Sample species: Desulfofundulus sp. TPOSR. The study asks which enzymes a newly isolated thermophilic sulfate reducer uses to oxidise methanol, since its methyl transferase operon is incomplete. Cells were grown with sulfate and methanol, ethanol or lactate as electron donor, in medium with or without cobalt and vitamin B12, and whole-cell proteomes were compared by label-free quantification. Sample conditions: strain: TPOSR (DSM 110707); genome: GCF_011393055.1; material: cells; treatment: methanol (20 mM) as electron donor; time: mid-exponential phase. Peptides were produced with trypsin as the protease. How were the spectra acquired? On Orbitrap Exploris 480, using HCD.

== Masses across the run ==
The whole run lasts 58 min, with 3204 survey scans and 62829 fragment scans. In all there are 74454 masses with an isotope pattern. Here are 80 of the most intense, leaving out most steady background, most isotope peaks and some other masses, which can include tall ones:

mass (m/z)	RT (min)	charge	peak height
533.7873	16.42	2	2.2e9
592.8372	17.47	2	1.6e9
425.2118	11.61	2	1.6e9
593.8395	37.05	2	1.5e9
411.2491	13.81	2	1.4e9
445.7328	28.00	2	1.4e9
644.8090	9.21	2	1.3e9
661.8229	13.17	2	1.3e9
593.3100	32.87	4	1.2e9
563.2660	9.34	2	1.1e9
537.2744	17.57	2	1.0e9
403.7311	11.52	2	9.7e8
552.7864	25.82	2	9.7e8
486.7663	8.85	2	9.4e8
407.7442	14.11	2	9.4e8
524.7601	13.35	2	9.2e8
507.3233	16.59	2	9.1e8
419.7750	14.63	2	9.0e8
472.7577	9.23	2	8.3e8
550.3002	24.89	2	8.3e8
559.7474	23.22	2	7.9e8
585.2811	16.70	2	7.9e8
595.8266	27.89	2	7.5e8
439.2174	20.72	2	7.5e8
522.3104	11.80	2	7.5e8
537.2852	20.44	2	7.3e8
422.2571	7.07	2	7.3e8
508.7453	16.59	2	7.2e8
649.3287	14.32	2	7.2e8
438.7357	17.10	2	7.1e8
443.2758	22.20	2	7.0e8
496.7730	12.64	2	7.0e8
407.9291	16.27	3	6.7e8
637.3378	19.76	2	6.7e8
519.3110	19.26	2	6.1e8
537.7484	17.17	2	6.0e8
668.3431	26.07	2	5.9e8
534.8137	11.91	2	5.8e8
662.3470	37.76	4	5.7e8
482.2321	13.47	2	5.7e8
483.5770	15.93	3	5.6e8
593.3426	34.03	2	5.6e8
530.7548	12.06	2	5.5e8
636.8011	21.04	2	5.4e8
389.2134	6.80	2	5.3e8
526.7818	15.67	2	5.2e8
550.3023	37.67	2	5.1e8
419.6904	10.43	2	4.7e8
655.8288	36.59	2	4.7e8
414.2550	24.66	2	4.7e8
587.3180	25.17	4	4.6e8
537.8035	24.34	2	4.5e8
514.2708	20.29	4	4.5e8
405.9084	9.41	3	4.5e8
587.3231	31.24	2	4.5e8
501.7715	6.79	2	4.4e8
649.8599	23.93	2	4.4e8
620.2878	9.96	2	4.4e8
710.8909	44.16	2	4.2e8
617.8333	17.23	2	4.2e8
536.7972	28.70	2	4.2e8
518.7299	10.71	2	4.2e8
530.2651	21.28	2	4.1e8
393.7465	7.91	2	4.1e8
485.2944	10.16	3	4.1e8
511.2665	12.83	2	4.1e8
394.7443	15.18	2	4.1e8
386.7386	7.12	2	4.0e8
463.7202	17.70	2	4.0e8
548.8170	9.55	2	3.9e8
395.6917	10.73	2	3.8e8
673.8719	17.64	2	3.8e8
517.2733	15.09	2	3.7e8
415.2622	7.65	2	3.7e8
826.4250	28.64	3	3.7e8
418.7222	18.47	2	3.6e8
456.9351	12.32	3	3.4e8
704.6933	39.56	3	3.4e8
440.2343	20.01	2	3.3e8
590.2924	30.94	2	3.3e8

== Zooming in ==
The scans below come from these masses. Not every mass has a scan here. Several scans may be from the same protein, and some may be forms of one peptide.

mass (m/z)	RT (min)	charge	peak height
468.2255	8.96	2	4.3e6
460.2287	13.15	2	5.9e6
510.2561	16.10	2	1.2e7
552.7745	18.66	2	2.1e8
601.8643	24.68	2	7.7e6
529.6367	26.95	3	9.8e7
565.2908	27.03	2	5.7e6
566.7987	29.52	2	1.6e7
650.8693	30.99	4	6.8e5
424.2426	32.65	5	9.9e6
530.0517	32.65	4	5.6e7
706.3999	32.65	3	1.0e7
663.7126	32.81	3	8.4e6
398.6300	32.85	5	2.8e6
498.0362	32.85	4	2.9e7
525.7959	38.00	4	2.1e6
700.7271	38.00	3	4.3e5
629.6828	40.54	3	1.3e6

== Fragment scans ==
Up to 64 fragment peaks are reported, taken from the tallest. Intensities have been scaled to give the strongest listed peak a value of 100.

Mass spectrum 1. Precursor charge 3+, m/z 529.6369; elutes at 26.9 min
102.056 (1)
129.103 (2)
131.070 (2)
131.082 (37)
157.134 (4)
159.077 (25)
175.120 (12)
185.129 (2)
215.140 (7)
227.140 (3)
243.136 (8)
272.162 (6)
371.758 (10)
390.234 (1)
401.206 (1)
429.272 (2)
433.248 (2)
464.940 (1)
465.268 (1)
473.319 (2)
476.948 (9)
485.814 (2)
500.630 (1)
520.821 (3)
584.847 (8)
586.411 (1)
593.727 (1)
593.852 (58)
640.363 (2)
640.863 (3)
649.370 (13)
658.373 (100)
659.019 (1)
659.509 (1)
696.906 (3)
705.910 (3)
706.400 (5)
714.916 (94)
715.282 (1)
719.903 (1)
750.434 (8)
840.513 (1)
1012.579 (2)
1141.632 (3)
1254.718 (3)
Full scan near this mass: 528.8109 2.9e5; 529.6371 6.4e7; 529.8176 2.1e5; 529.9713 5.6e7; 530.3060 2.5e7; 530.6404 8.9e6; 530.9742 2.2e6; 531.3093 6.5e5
First choice: SALEESIDRLGLKR - 0.99
Fragment annotation: {"imm. E": 102.056, "a2": 131.082, "internal AL-CO": 157.134, "b2": 159.077, "y1": 175.120, "internal AL": 185.129, "internal LE-CO": 215.140, "internal LE": 243.136, "b3": 272.162, "y6^2+": 371.758, "b4": 401.206, "y7^2+": 429.272, "y4": 473.319, "y12^3+": 476.948, "y8^2+": 485.814, "y9-NH3^2+": 520.821, "y10-H2O^2+": 584.847, "y5": 586.411, "y10^2+": 593.852, "y11-H2O^2+": 649.370, "y11^2+": 658.373, "y12-H2O^2+": 705.910, "y12-NH3^2+": 706.400, "y12^2+": 714.916, "y13^2+": 750.434, "y7-NH3": 840.513}

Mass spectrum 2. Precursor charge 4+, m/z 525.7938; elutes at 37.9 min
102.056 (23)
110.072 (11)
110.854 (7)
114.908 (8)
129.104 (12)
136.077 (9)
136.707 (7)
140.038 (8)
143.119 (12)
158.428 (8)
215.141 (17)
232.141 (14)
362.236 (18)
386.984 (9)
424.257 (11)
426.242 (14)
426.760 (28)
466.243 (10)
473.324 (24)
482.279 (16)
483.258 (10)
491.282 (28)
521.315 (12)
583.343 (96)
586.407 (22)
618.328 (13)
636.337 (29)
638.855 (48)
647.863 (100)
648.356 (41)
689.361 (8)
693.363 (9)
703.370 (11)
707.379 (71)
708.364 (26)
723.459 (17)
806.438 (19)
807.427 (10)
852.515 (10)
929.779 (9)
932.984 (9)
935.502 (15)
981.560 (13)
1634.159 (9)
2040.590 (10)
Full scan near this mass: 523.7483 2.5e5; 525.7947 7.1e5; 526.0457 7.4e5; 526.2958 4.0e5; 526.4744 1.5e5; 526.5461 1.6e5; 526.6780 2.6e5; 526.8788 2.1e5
First choice: [-17.0265]-QLKPADAVEIAEEHLLKGR - 0.99
Fragment annotation: {"imm. E": 102.056, "imm. H": 110.072, "y2": 232.141, "y6^2+": 362.236, "y7^2+": 426.760, "y4": 473.324, "y8-H2O^2+": 482.279, "y8^2+": 491.282, "b5": 521.315, "y10^2+": 583.343, "y5": 586.407, "b6-H2O": 618.328, "b6": 636.337, "y11-H2O^2+": 638.855, "y11^2+": 647.863, "b13^2+": 689.361, "b7": 707.379, "y6": 723.459, "b8": 806.438, "y7": 852.515, "b9": 935.502, "y8": 981.560}

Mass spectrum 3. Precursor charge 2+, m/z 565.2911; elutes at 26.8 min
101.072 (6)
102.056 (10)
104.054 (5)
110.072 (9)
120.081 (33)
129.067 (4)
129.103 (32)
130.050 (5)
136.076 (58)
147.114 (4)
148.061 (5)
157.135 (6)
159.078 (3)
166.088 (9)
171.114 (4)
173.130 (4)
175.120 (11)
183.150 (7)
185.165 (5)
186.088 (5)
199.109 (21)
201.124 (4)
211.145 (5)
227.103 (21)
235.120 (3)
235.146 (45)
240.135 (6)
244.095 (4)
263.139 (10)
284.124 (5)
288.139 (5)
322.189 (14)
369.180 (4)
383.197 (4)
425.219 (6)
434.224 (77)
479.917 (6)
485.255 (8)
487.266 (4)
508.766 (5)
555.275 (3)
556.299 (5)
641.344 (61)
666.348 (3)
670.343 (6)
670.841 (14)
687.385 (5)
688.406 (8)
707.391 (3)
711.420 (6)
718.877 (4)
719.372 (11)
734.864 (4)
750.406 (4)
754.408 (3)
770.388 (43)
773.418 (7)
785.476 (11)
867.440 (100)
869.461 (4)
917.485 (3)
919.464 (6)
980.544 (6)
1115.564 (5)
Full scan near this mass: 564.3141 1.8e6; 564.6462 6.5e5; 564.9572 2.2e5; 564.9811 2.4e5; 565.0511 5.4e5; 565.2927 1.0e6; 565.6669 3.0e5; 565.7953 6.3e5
First choice: VYPEGVFYR - 0.95
Fragment annotation: {"imm. E": 102.056, "imm. F": 120.081, "imm. Y": 136.076, "y1": 175.120, "internal PE-CO": 199.109, "internal PE": 227.103, "a2": 235.146, "b2": 263.139, "internal PEG": 284.124, "internal PEGV": 383.197, "y7-H2O^2+": 425.219, "y7^2+": 434.224, "y3": 485.255, "y5": 641.344, "y6": 770.388, "y7": 867.440}

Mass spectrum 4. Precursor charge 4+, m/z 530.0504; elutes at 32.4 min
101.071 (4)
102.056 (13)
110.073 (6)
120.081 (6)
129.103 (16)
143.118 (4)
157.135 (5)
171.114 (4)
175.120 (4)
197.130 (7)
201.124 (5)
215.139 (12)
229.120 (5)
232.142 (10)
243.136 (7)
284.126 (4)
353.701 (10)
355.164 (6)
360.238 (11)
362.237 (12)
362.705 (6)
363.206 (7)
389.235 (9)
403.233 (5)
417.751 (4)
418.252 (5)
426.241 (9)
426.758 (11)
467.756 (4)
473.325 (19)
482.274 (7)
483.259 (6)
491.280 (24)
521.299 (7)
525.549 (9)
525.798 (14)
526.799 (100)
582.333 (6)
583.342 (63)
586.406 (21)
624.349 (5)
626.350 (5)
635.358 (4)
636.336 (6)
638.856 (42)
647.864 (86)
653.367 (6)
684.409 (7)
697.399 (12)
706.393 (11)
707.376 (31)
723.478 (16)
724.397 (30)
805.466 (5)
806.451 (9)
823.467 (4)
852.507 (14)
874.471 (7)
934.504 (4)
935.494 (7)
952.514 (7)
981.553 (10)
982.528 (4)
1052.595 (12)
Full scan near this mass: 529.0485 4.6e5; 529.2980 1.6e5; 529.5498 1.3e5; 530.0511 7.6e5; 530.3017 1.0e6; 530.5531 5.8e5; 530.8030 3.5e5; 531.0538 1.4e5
Relative to scan 2, the neutral mass is about 17.03 Da heavier. Shared peaks include scan 2's y5, y6^2+, y7, y7^2+, y8, y8^2+, y10^2+ and y11^2+. Moved by the same mass: that scan's b6 to 653.367, b7 to 724.397, b8 to 823.467, b9 to 952.514.
First choice: QLKPADAVEIAEEHLLKGR - 0.99
Fragment annotation: {"a1": 101.071, "imm. E": 102.056, "imm. H": 110.073, "internal AV-CO": 143.118, "internal AV": 171.114, "y1": 175.120, "internal VE-CO": 201.124, "internal EI-CO": 215.139, "internal VE": 229.120, "y2": 232.142, "internal EI": 243.136, "internal PAD": 284.126, "b7-H2O^2+": 353.701, "internal PADA": 355.164, "y3": 360.238, "y6^2+": 362.237, "b7^2+": 362.705, "y10^3+": 389.235, "b8-H2O^2+": 403.233, "y7-H2O^2+": 417.751, "y7-H2O^2+ iso1": 418.252, "y7^2+": 426.758, "b9-H2O^2+": 467.756, "y4": 473.325, "y8-H2O^2+": 482.274, "y8^2+": 491.280, "precursor-H2O^4+": 525.549, "precursor-NH3^4+": 525.798, "y9^2+": 526.799, "y10^2+": 583.342, "y5": 586.406, "b6-H2O": 635.358, "b6-NH3": 636.336, "y11-H2O^2+": 638.856, "y11^2+": 647.864, "b6": 653.367, "y12^2+": 697.399, "b7-H2O": 706.393, "b7-NH3": 707.376, "b7": 724.397, "b8-H2O": 805.466, "b8-NH3": 806.451, "b8": 823.467, "y7": 852.507, "y16^2+": 874.471, "b9-H2O": 934.504, "b9-NH3": 935.494, "b9": 952.514, "y8": 981.553, "y9": 1052.595}

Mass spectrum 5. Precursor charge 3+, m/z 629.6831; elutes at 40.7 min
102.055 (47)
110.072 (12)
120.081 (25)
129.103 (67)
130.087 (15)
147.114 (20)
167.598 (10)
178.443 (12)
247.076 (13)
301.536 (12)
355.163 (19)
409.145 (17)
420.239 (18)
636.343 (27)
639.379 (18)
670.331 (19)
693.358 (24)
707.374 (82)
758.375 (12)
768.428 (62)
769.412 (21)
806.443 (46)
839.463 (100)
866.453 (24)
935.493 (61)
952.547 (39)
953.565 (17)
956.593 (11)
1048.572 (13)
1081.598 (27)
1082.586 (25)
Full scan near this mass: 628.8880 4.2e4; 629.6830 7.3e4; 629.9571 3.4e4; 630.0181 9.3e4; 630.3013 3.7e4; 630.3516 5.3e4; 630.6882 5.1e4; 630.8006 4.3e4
Against scan 2, the neutral mass is about 213.12 Da lighter. Shared peaks include that scan's b6, b7, b8 and b9. Shifted by that mass: that scan's y8 to 768.428 (y6 here).
First choice: [-17.0265]-QLKPADAVEIAEEHLLK - 0.99
Fragment annotation: {"imm. E": 102.055, "imm. H": 110.072, "y1-H2O": 129.103, "y1-NH3": 130.087, "y1": 147.114, "internal PADA": 355.163, "y7^2+": 420.239, "b6": 636.343, "y5": 639.379, "b7": 707.374, "y6": 768.428, "b8": 806.443, "y7": 839.463, "b9": 935.493, "y8": 952.547, "b10": 1048.572, "y9": 1081.598}

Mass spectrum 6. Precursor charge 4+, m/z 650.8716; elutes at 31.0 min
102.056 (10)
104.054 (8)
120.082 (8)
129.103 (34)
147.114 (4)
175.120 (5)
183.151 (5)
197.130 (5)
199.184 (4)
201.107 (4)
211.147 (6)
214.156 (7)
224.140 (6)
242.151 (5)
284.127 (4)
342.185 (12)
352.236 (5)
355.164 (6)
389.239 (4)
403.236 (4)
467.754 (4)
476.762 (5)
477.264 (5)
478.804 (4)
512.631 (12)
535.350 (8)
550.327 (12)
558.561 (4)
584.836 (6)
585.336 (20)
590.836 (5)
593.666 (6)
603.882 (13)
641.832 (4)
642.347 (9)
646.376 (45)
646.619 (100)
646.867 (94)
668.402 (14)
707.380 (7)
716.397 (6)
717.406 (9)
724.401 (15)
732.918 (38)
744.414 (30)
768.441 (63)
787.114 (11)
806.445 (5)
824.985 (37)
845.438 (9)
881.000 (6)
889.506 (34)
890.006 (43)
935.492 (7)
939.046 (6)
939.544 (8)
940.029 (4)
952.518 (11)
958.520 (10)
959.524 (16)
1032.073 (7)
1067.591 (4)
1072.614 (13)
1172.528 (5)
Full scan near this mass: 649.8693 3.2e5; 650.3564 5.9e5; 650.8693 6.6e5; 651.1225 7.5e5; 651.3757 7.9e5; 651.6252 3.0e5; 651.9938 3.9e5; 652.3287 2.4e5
Relative to scan 4, this peptide measures about 483.28 Da heavier. The peaks in common include scan 4's b7, b9 and y1. Shifted by that mass, divided by the ion's charge: that scan's y6^2+ to 603.882 (y10^2+ here), y7^2+ to 668.402 (y11^2+ here), y8^2+ to 732.918 (y12^2+ here), y9^2+ to 768.441 (y13^2+ here), y10^2+ to 824.985 (y14^2+ here).
First choice: QLKPADAVEIAEEHLLKGRVVER - 0.99
Fragment annotation: {"imm. E": 102.056, "y1": 175.120, "a2": 214.156, "b2-H2O": 224.140, "b2": 242.151, "internal PAD": 284.127, "b3-H2O": 352.236, "internal PADA": 355.164, "y3": 403.236, "b9-H2O^2+": 467.754, "b9^2+": 476.762, "b9^2+ iso1": 477.264, "y8^2+": 478.804, "y13^3+": 512.631, "y9^2+": 535.350, "y14^3+": 550.327, "y20^4+": 558.561, "y10^2+": 603.882, "precursor-H2O^4+": 646.376, "precursor-NH3^4+": 646.619, "precursor-NH3^4+ iso1": 646.867, "y11^2+": 668.402, "b7-NH3": 707.380, "b7": 724.401, "y12^2+": 732.918, "y20^3+": 744.414, "y13^2+": 768.441, "y21^3+": 787.114, "b8-NH3": 806.445, "y14^2+": 824.985, "y15-NH3^2+": 881.000, "y15^2+": 889.506, "y15^2+ iso1": 890.006, "b9-NH3": 935.492, "y16^2+": 939.046, "y16^2+ iso1": 939.544, "b9": 952.518, "y18^2+": 1032.073, "y19^2+": 1067.591}

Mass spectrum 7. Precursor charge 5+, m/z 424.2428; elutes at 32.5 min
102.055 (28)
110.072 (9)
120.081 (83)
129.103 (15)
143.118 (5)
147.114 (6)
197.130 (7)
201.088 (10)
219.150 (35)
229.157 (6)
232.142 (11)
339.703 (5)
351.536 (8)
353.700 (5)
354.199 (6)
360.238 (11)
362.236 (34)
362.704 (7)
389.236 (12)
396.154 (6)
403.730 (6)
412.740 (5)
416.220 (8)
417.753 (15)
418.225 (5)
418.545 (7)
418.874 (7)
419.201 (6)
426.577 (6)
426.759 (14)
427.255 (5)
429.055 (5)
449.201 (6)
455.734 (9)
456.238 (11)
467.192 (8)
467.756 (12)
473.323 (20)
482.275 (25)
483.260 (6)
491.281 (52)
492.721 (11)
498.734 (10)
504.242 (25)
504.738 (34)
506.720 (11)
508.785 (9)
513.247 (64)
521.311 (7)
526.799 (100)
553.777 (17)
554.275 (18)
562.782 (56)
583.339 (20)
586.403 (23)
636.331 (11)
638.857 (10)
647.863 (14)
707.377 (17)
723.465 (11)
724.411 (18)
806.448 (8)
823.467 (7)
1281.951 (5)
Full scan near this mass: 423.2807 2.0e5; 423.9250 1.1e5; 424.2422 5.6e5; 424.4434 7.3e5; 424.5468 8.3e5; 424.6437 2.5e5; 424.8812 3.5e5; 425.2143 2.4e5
Same neutral mass as scan 4, in a different charge state and at about the same time. Recurring here: that scan's y5, y6^2+, y7^2+, y8^2+, y9^2+, y10^2+, y10^3+ and y11^2+.
First choice: QLKPADAVEIAEEHLLKGR - 0.99
Fragment annotation: {"imm. E": 102.055, "imm. H": 110.072, "internal AE": 201.088, "y2": 232.142, "y9^3+": 351.536, "b7-H2O^2+": 353.700, "y3": 360.238, "y6^2+": 362.236, "b7^2+": 362.704, "y10^3+": 389.236, "internal EEH": 396.154, "b8-NH3^2+": 403.730, "y7-H2O^2+": 417.753, "y7^2+": 426.759, "internal AEEH": 467.192, "b9-H2O^2+": 467.756, "y4": 473.323, "y8-H2O^2+": 482.275, "y8^2+": 491.281, "b5-NH3": 521.311, "y9^2+": 526.799, "y10^2+": 583.339, "y5": 586.403, "b6-NH3": 636.331, "y11-H2O^2+": 638.857, "y11^2+": 647.863, "b7-NH3": 707.377, "y6": 723.465, "b7": 724.411, "b8-NH3": 806.448, "b8": 823.467}

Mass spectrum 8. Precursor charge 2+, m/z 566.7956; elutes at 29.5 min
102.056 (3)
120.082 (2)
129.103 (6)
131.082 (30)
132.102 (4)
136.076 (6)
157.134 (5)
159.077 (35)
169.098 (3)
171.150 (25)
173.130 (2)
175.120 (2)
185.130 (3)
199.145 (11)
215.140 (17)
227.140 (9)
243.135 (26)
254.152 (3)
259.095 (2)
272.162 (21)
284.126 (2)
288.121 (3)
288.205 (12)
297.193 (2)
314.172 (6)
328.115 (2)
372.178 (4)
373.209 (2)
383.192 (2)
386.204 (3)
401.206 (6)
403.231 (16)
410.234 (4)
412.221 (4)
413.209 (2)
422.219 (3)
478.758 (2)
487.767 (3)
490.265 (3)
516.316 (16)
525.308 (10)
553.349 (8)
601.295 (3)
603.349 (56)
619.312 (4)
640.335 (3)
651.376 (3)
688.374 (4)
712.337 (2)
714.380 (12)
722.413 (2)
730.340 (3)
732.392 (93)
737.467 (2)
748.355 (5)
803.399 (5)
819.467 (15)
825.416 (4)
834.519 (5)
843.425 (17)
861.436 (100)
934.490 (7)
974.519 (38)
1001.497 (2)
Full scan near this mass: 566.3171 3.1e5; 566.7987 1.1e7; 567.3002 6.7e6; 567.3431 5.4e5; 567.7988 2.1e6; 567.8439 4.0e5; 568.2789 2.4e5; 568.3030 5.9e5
Relative to scan 1, this peptide measures about 454.31 Da lighter. Shared peaks include scan 1's b2, b3 and b4. Moved by the same mass, divided by the ion's charge: that scan's y5 to 132.102 (y1 here), y12^2+ to 487.767 (y8^2+ here).
First choice: SALEESIDRL - 0.90
Fragment annotation: {"imm. E": 102.056, "a2": 131.082, "y1": 132.102, "internal AL-CO": 157.134, "b2": 159.077, "internal AL": 185.130, "internal LE-CO": 215.140, "internal LE": 243.135, "b3-H2O": 254.152, "internal EE": 259.095, "b3": 272.162, "y2": 288.205, "internal ALE": 314.172, "internal LEE": 372.178, "a4": 373.209, "b4-H2O": 383.192, "y3-NH3": 386.204, "b4": 401.206, "y3": 403.231, "y7-H2O^2+": 422.219, "y8-H2O^2+": 478.758, "y8^2+": 487.767, "y4": 516.316, "y5": 603.349, "y6-H2O": 714.380, "y6": 732.392, "y7-H2O": 843.425, "y7": 861.436, "y8": 974.519, "b9": 1001.497}

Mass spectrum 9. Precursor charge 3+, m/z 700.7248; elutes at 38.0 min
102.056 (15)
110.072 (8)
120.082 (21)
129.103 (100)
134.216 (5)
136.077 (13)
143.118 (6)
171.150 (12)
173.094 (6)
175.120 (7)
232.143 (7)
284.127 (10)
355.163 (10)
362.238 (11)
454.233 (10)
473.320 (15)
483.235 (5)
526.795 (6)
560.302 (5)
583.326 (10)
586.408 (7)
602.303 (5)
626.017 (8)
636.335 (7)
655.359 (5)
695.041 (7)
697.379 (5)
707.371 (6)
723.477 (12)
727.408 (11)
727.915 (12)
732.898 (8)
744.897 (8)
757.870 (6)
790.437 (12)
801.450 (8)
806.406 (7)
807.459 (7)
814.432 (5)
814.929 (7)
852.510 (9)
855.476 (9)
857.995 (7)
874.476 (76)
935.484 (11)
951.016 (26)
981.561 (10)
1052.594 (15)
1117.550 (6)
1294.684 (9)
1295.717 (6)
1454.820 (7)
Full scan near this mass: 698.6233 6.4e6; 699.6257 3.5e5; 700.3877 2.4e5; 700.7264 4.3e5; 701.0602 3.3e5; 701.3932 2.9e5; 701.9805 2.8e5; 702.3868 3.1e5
Same neutral mass as scan 2, in a different charge state and at about the same time. The peaks in common include scan 2's b7, b9, y2, y4, y5, y6^2+, y7 and y8.
First choice: [-17.0265]-QLKPADAVEIAEEHLLKGR - 0.99
Fragment annotation: {"imm. E": 102.056, "imm. H": 110.072, "y1": 175.120, "y2": 232.143, "internal PAD": 284.127, "internal PADA": 355.163, "y6^2+": 362.238, "internal PADAV": 454.233, "y4": 473.320, "y9^2+": 526.795, "b11^2+": 560.302, "y10^2+": 583.326, "y5": 586.408, "y17^3+": 626.017, "b6": 636.335, "precursor-NH3^3+": 695.041, "b7": 707.371, "y6": 723.477, "y13^2+": 732.898, "b14^2+": 757.870, "y14^2+": 790.437, "b15^2+": 814.432, "b15^2+ iso1": 814.929, "y7": 852.510, "y16^2+": 874.476, "b9": 935.484, "y8": 981.561, "y9": 1052.594}

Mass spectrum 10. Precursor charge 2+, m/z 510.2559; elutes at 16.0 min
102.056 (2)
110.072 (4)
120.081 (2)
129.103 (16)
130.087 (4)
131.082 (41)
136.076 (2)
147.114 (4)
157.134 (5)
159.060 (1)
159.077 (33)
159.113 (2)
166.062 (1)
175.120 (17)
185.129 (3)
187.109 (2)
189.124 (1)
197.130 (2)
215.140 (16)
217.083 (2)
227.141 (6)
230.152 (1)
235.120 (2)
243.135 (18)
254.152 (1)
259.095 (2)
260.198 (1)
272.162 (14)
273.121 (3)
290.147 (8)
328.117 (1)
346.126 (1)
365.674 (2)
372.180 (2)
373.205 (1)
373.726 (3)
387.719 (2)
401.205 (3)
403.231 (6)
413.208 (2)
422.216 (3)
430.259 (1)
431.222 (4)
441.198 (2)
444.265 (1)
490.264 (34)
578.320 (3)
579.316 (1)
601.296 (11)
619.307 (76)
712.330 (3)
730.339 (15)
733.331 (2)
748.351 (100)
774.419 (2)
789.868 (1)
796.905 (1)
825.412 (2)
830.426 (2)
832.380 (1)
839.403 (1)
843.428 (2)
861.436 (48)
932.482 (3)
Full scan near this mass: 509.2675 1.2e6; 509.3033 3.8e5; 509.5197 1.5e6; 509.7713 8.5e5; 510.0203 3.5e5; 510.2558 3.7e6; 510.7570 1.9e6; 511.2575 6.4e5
Relative to scan 8, this peptide measures about 113.08 Da lighter. Shared peaks include scan 8's b2, b3 and b4. Moved by the same mass: scan 8's y2 to 175.120 (y1 here), y3 to 290.147 (y2 here), y4 to 403.231 (y3 here), y5 to 490.264 (y4 here), y6 to 619.307 (y5 here).
First choice: SALEESIDR - 0.99
Fragment annotation: {"imm. E": 102.056, "a2": 131.082, "internal AL-CO": 157.134, "b2": 159.077, "y1": 175.120, "internal AL": 185.129, "internal LE-CO": 215.140, "internal ES": 217.083, "internal LE": 243.135, "b3-H2O": 254.152, "internal EE": 259.095, "b3": 272.162, "y2-NH3": 273.121, "y2": 290.147, "internal EES-H2O": 328.117, "internal EES": 346.126, "y6-H2O^2+": 365.674, "internal LEE": 372.180, "b4": 401.205, "y3": 403.231, "y7-H2O^2+": 422.216, "y7^2+": 431.222, "y4": 490.264, "y5-H2O": 601.296, "y5": 619.307, "y6-H2O": 730.339, "y6": 748.351, "y7-H2O": 843.428, "y7": 861.436, "y8": 932.482}

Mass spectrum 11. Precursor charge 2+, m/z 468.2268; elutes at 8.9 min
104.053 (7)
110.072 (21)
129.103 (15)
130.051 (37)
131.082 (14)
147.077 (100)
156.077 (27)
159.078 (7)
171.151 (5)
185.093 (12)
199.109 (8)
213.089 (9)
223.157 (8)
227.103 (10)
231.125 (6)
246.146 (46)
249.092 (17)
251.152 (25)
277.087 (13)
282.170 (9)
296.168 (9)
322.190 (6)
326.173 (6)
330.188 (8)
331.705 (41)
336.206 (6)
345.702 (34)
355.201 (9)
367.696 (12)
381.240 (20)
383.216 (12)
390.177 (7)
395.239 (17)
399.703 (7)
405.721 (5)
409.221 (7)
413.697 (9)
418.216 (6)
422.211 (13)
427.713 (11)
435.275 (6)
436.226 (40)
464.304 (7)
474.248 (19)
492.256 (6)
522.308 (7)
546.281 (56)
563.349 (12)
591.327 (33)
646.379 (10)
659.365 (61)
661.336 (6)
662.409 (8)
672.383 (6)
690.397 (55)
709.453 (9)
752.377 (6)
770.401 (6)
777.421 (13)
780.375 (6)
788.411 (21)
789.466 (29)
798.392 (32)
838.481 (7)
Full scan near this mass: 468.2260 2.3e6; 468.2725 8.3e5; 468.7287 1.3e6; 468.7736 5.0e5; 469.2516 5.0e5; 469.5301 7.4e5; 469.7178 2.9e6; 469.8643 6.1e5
First choice: M[+15.9949]ELYRAH - 0.99
Fragment annotation: {"imm. M": 104.053, "imm. H": 110.072, "y1": 156.077, "b2-CH4SO": 213.089, "a2": 249.092, "b2": 277.087, "b3-CH4SO": 326.173, "y5^2+": 330.188, "y3": 383.216, "precursor-CH4SO^2+": 436.226, "y4": 546.281, "y5": 659.365, "a6": 752.377, "y6-H2O": 770.401, "b6": 780.375, "y6": 788.411}

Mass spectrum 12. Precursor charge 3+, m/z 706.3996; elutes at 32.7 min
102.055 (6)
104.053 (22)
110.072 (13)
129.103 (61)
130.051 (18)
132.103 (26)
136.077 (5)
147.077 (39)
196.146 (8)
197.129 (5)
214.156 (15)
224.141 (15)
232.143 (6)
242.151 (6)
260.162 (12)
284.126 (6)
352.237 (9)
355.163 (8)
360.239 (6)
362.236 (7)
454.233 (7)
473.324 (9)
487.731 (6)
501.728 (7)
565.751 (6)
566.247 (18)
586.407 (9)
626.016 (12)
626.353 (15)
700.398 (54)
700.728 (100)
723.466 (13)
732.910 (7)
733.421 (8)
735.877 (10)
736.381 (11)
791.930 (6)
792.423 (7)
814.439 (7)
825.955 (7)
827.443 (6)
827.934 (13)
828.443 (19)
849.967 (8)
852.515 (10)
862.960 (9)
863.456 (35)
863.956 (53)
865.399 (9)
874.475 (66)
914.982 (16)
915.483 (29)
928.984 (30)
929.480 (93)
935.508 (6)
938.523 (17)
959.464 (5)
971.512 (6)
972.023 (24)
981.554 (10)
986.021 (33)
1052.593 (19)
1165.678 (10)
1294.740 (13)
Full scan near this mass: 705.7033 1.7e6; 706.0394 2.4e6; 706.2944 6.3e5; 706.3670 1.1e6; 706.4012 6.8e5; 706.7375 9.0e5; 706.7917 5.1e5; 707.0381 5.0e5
Same neutral mass as scan 7, at another charge and at about the same time. Shared peaks include that scan's y2, y3, y4, y5, y6 and y6^2+.
First choice: QLKPADAVEIAEEHLLKGR - 0.99
Fragment annotation: {"imm. E": 102.055, "imm. H": 110.072, "a2": 214.156, "b2-H2O": 224.141, "y2": 232.143, "b2": 242.151, "internal PAD": 284.126, "b3-H2O": 352.237, "internal PADA": 355.163, "y3": 360.239, "y6^2+": 362.236, "internal PADAV": 454.233, "y4": 473.324, "y5": 586.407, "y17^3+": 626.016, "y17^3+ iso1": 626.353, "precursor-H2O^3+": 700.398, "precursor-NH3^3+": 700.728, "y6": 723.466, "y13^2+": 732.910, "y15^2+": 825.955, "y7": 852.515, "y16^2+": 874.475, "y17^2+": 938.523, "y8": 981.554, "y9": 1052.593, "y10": 1165.678}

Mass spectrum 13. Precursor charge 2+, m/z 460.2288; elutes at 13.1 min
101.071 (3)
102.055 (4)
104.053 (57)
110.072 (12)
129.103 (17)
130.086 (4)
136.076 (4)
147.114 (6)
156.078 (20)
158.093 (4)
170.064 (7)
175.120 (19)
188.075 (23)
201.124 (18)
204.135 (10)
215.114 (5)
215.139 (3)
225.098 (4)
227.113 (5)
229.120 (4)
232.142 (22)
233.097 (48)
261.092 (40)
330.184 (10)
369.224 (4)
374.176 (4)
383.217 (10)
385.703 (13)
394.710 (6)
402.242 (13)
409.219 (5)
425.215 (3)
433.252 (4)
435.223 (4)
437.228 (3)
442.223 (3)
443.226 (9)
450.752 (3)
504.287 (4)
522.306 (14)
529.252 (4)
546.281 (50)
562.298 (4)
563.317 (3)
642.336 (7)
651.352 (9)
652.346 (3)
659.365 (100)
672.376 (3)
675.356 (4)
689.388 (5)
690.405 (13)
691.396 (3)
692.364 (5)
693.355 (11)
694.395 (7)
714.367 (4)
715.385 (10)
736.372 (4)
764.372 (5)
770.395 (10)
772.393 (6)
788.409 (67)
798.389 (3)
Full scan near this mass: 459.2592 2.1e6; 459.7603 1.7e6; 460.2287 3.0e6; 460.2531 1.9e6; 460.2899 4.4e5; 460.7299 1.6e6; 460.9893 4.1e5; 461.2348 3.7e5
Against scan 11, the neutral mass is about 16.00 Da lighter. Shared peaks include that scan's y1, y3, y4, y5, y5^2+ and y6. Moved by the same mass: that scan's b2 to 261.092.
First choice: MELYRAH - 0.99
Fragment annotation: {"imm. E": 102.055, "imm. M": 104.053, "imm. H": 110.072, "imm. Y": 136.076, "y1": 156.078, "y2": 227.113, "a2": 233.097, "b2": 261.092, "y5^2+": 330.184, "b3": 374.176, "y3": 383.217, "y6-H2O^2+": 385.703, "y6^2+": 394.710, "y4-NH3": 529.252, "y4": 546.281, "internal ELYR": 562.298, "y5-NH3": 642.336, "y5": 659.365, "y6-H2O": 770.395, "y6": 788.409}

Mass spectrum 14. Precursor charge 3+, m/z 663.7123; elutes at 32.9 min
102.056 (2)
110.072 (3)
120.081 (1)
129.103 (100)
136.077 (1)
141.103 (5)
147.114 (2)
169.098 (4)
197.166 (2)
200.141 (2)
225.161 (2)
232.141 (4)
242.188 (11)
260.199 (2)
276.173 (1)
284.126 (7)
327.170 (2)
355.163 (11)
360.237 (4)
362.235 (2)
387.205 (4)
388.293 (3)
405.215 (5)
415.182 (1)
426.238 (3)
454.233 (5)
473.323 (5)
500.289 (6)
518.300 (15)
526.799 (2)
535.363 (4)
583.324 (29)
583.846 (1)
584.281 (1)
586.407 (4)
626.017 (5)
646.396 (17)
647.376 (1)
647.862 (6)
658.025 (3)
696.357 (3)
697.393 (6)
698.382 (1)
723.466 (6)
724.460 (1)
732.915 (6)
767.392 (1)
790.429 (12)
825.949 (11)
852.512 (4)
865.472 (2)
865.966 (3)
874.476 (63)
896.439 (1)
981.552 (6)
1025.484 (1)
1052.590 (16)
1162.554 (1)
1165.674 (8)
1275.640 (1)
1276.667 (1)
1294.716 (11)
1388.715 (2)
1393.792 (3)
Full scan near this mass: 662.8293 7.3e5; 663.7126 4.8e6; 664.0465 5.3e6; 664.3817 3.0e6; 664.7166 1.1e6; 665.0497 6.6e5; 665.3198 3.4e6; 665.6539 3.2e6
Against scan 4, this peptide measures about 128.06 Da lighter. Recurring here: scan 4's y6^2+, y7, y8, y9, y9^2+, y11^2+, y12^2+ and y16^2+.
First choice: LKPADAVEIAEEHLLKGR - 0.99
Fragment annotation: {"imm. E": 102.056, "imm. H": 110.072, "internal PA-CO": 141.103, "internal PA": 169.098, "b2-NH3": 225.161, "y2": 232.141, "b2": 242.188, "internal PAD": 284.126, "internal PADA": 355.163, "y3": 360.237, "y6^2+": 362.235, "internal DAVE": 415.182, "internal PADAV": 454.233, "y4": 473.323, "y9^2+": 526.799, "y5": 586.407, "y17^3+": 626.017, "y11^2+": 647.862, "y12^2+": 697.393, "y6": 723.466, "y13^2+": 732.915, "y14^2+": 790.429, "y15^2+": 825.949, "y7": 852.512, "y16-H2O^2+": 865.472, "y16-NH3^2+": 865.966, "y16^2+": 874.476, "y8": 981.552, "y9": 1052.590, "y10": 1165.674, "y11": 1294.716, "y12": 1393.792}

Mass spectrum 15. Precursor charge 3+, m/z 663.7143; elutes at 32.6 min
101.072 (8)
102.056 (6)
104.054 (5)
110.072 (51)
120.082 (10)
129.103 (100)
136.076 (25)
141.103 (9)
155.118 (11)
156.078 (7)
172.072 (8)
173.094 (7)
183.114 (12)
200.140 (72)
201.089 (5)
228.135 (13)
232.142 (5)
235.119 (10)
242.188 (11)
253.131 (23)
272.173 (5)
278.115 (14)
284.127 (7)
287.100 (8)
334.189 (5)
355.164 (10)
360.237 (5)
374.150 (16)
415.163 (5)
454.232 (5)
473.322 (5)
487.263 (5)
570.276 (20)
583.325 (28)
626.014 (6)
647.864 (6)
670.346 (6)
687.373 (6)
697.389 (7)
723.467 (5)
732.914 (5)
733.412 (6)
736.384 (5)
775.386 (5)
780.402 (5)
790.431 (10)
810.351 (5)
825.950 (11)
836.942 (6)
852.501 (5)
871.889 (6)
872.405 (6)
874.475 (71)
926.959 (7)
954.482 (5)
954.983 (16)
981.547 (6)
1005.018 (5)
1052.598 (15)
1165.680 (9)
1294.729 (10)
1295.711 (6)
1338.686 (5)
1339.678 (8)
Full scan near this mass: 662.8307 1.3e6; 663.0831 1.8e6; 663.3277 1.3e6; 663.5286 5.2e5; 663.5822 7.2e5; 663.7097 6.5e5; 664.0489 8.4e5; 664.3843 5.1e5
Same precursor as scan 14 and at about the same time. Recurring here: that scan's y10, y11, y11^2+, y13^2+, y14^2+, y15^2+, y16^2+ and y17^3+.
First choice: LKPADAVEIAEEHLLKGR - 0.99
Fragment annotation: {"imm. E": 102.056, "imm. H": 110.072, "y2": 232.142, "b2": 242.188, "internal PAD": 284.127, "internal PADA": 355.164, "y3": 360.237, "internal PADAV": 454.232, "y4": 473.322, "y17^3+": 626.014, "y11^2+": 647.864, "y6": 723.467, "y13^2+": 732.914, "y13^2+ iso1": 733.412, "y14^2+": 790.431, "y15^2+": 825.950, "y16^2+": 874.475, "y8": 981.547, "y9": 1052.598, "y10": 1165.680, "y11": 1294.729}

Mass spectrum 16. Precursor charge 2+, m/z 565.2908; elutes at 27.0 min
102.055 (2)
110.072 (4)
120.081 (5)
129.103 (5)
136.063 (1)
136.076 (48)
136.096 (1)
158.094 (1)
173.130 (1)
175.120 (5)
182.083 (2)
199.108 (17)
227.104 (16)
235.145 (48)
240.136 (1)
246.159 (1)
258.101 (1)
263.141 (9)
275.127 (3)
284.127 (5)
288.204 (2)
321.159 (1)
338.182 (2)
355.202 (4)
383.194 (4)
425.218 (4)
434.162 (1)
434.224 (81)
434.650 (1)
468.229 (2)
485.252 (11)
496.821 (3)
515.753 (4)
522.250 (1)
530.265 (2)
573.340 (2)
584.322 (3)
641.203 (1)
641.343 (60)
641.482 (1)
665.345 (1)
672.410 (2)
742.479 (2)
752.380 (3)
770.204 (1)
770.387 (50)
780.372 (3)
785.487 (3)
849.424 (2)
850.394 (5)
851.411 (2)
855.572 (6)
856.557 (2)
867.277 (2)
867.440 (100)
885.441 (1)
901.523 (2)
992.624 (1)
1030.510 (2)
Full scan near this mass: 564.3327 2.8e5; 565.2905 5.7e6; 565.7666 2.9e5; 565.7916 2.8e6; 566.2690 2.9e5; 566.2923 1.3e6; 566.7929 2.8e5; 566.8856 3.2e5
Same precursor as scan 3 and at about the same time. The peaks in common include scan 3's b2, y1, y3, y5, y6, y7 and y7^2+.
First choice: VYPEGVFYR - 0.99
Fragment annotation: {"imm. E": 102.055, "imm. F": 120.081, "imm. Y": 136.076, "y1-NH3": 158.094, "y1": 175.120, "internal PE-CO": 199.108, "internal PE": 227.104, "a2": 235.145, "b2": 263.141, "internal PEG": 284.127, "y2-NH3": 321.159, "y2": 338.182, "internal PEGV": 383.194, "y7-H2O^2+": 425.218, "y7^2+": 434.224, "y3-NH3": 468.229, "y3": 485.252, "y8^2+": 515.753, "internal PEGVF": 530.265, "y4": 584.322, "y5": 641.343, "y6-H2O": 752.380, "y6": 770.387, "y7-H2O": 849.424, "y7": 867.440, "y8": 1030.510}

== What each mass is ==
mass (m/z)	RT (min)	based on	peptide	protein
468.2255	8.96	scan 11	M[+15.9949]ELYRAH	NAD(P)-dependent iron-only hydrogenase diaphorase component flavoprotein (A0A1M6EML6)
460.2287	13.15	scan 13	MELYRAH	NAD(P)-dependent iron-only hydrogenase diaphorase component flavoprotein (A0A1M6EML6)
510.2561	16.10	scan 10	SALEESIDR	NAD(P)-dependent iron-only hydrogenase diaphorase component flavoprotein (A0A1M6EML6)
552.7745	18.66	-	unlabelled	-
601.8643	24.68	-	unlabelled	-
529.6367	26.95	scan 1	SALEESIDRLGLKR	NAD(P)-dependent iron-only hydrogenase diaphorase component flavoprotein (A0A1M6EML6)
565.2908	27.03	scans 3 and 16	VYPEGVFYR	NAD(P)-dependent iron-only hydrogenase diaphorase component flavoprotein (A0A1M6EML6)
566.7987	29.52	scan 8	SALEESIDRL	NAD(P)-dependent iron-only hydrogenase diaphorase component flavoprotein (A0A1M6EML6)
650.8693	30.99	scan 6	QLKPADAVEIAEEHLLKGRVVER	NAD(P)-dependent iron-only hydrogenase diaphorase component flavoprotein (A0A1M6EML6)
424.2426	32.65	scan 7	QLKPADAVEIAEEHLLKGR	NAD(P)-dependent iron-only hydrogenase diaphorase component flavoprotein (A0A1M6EML6)
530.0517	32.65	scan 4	QLKPADAVEIAEEHLLKGR	NAD(P)-dependent iron-only hydrogenase diaphorase component flavoprotein (A0A1M6EML6)
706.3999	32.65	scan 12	QLKPADAVEIAEEHLLKGR	NAD(P)-dependent iron-only hydrogenase diaphorase component flavoprotein (A0A1M6EML6)
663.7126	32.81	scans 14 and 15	LKPADAVEIAEEHLLKGR	NAD(P)-dependent iron-only hydrogenase diaphorase component flavoprotein (A0A1M6EML6)
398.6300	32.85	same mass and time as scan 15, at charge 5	LKPADAVEIAEEHLLKGR	NAD(P)-dependent iron-only hydrogenase diaphorase component flavoprotein (A0A1M6EML6)
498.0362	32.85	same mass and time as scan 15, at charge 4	LKPADAVEIAEEHLLKGR	NAD(P)-dependent iron-only hydrogenase diaphorase component flavoprotein (A0A1M6EML6)
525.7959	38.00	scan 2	[-17.0265]-QLKPADAVEIAEEHLLKGR	NAD(P)-dependent iron-only hydrogenase diaphorase component flavoprotein (A0A1M6EML6)
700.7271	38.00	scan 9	[-17.0265]-QLKPADAVEIAEEHLLKGR	NAD(P)-dependent iron-only hydrogenase diaphorase component flavoprotein (A0A1M6EML6)
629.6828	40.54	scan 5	[-17.0265]-QLKPADAVEIAEEHLLK	NAD(P)-dependent iron-only hydrogenase diaphorase component flavoprotein (A0A1M6EML6)

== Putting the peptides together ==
- Scans 1, 2, 3, 4, 5, 6, 7, 8, 9, 10, 11, 12, 13, 14, 15 and 16: 9 peptides of NAD(P)-dependent iron-only hydrogenase diaphorase component flavoprotein (SAMN02745219_01251, A0A1M6EML6, Desulfofundulus thermosubterraneus). These scans cover residues 1-7, 26-39 and 60-91 of its 597 residues.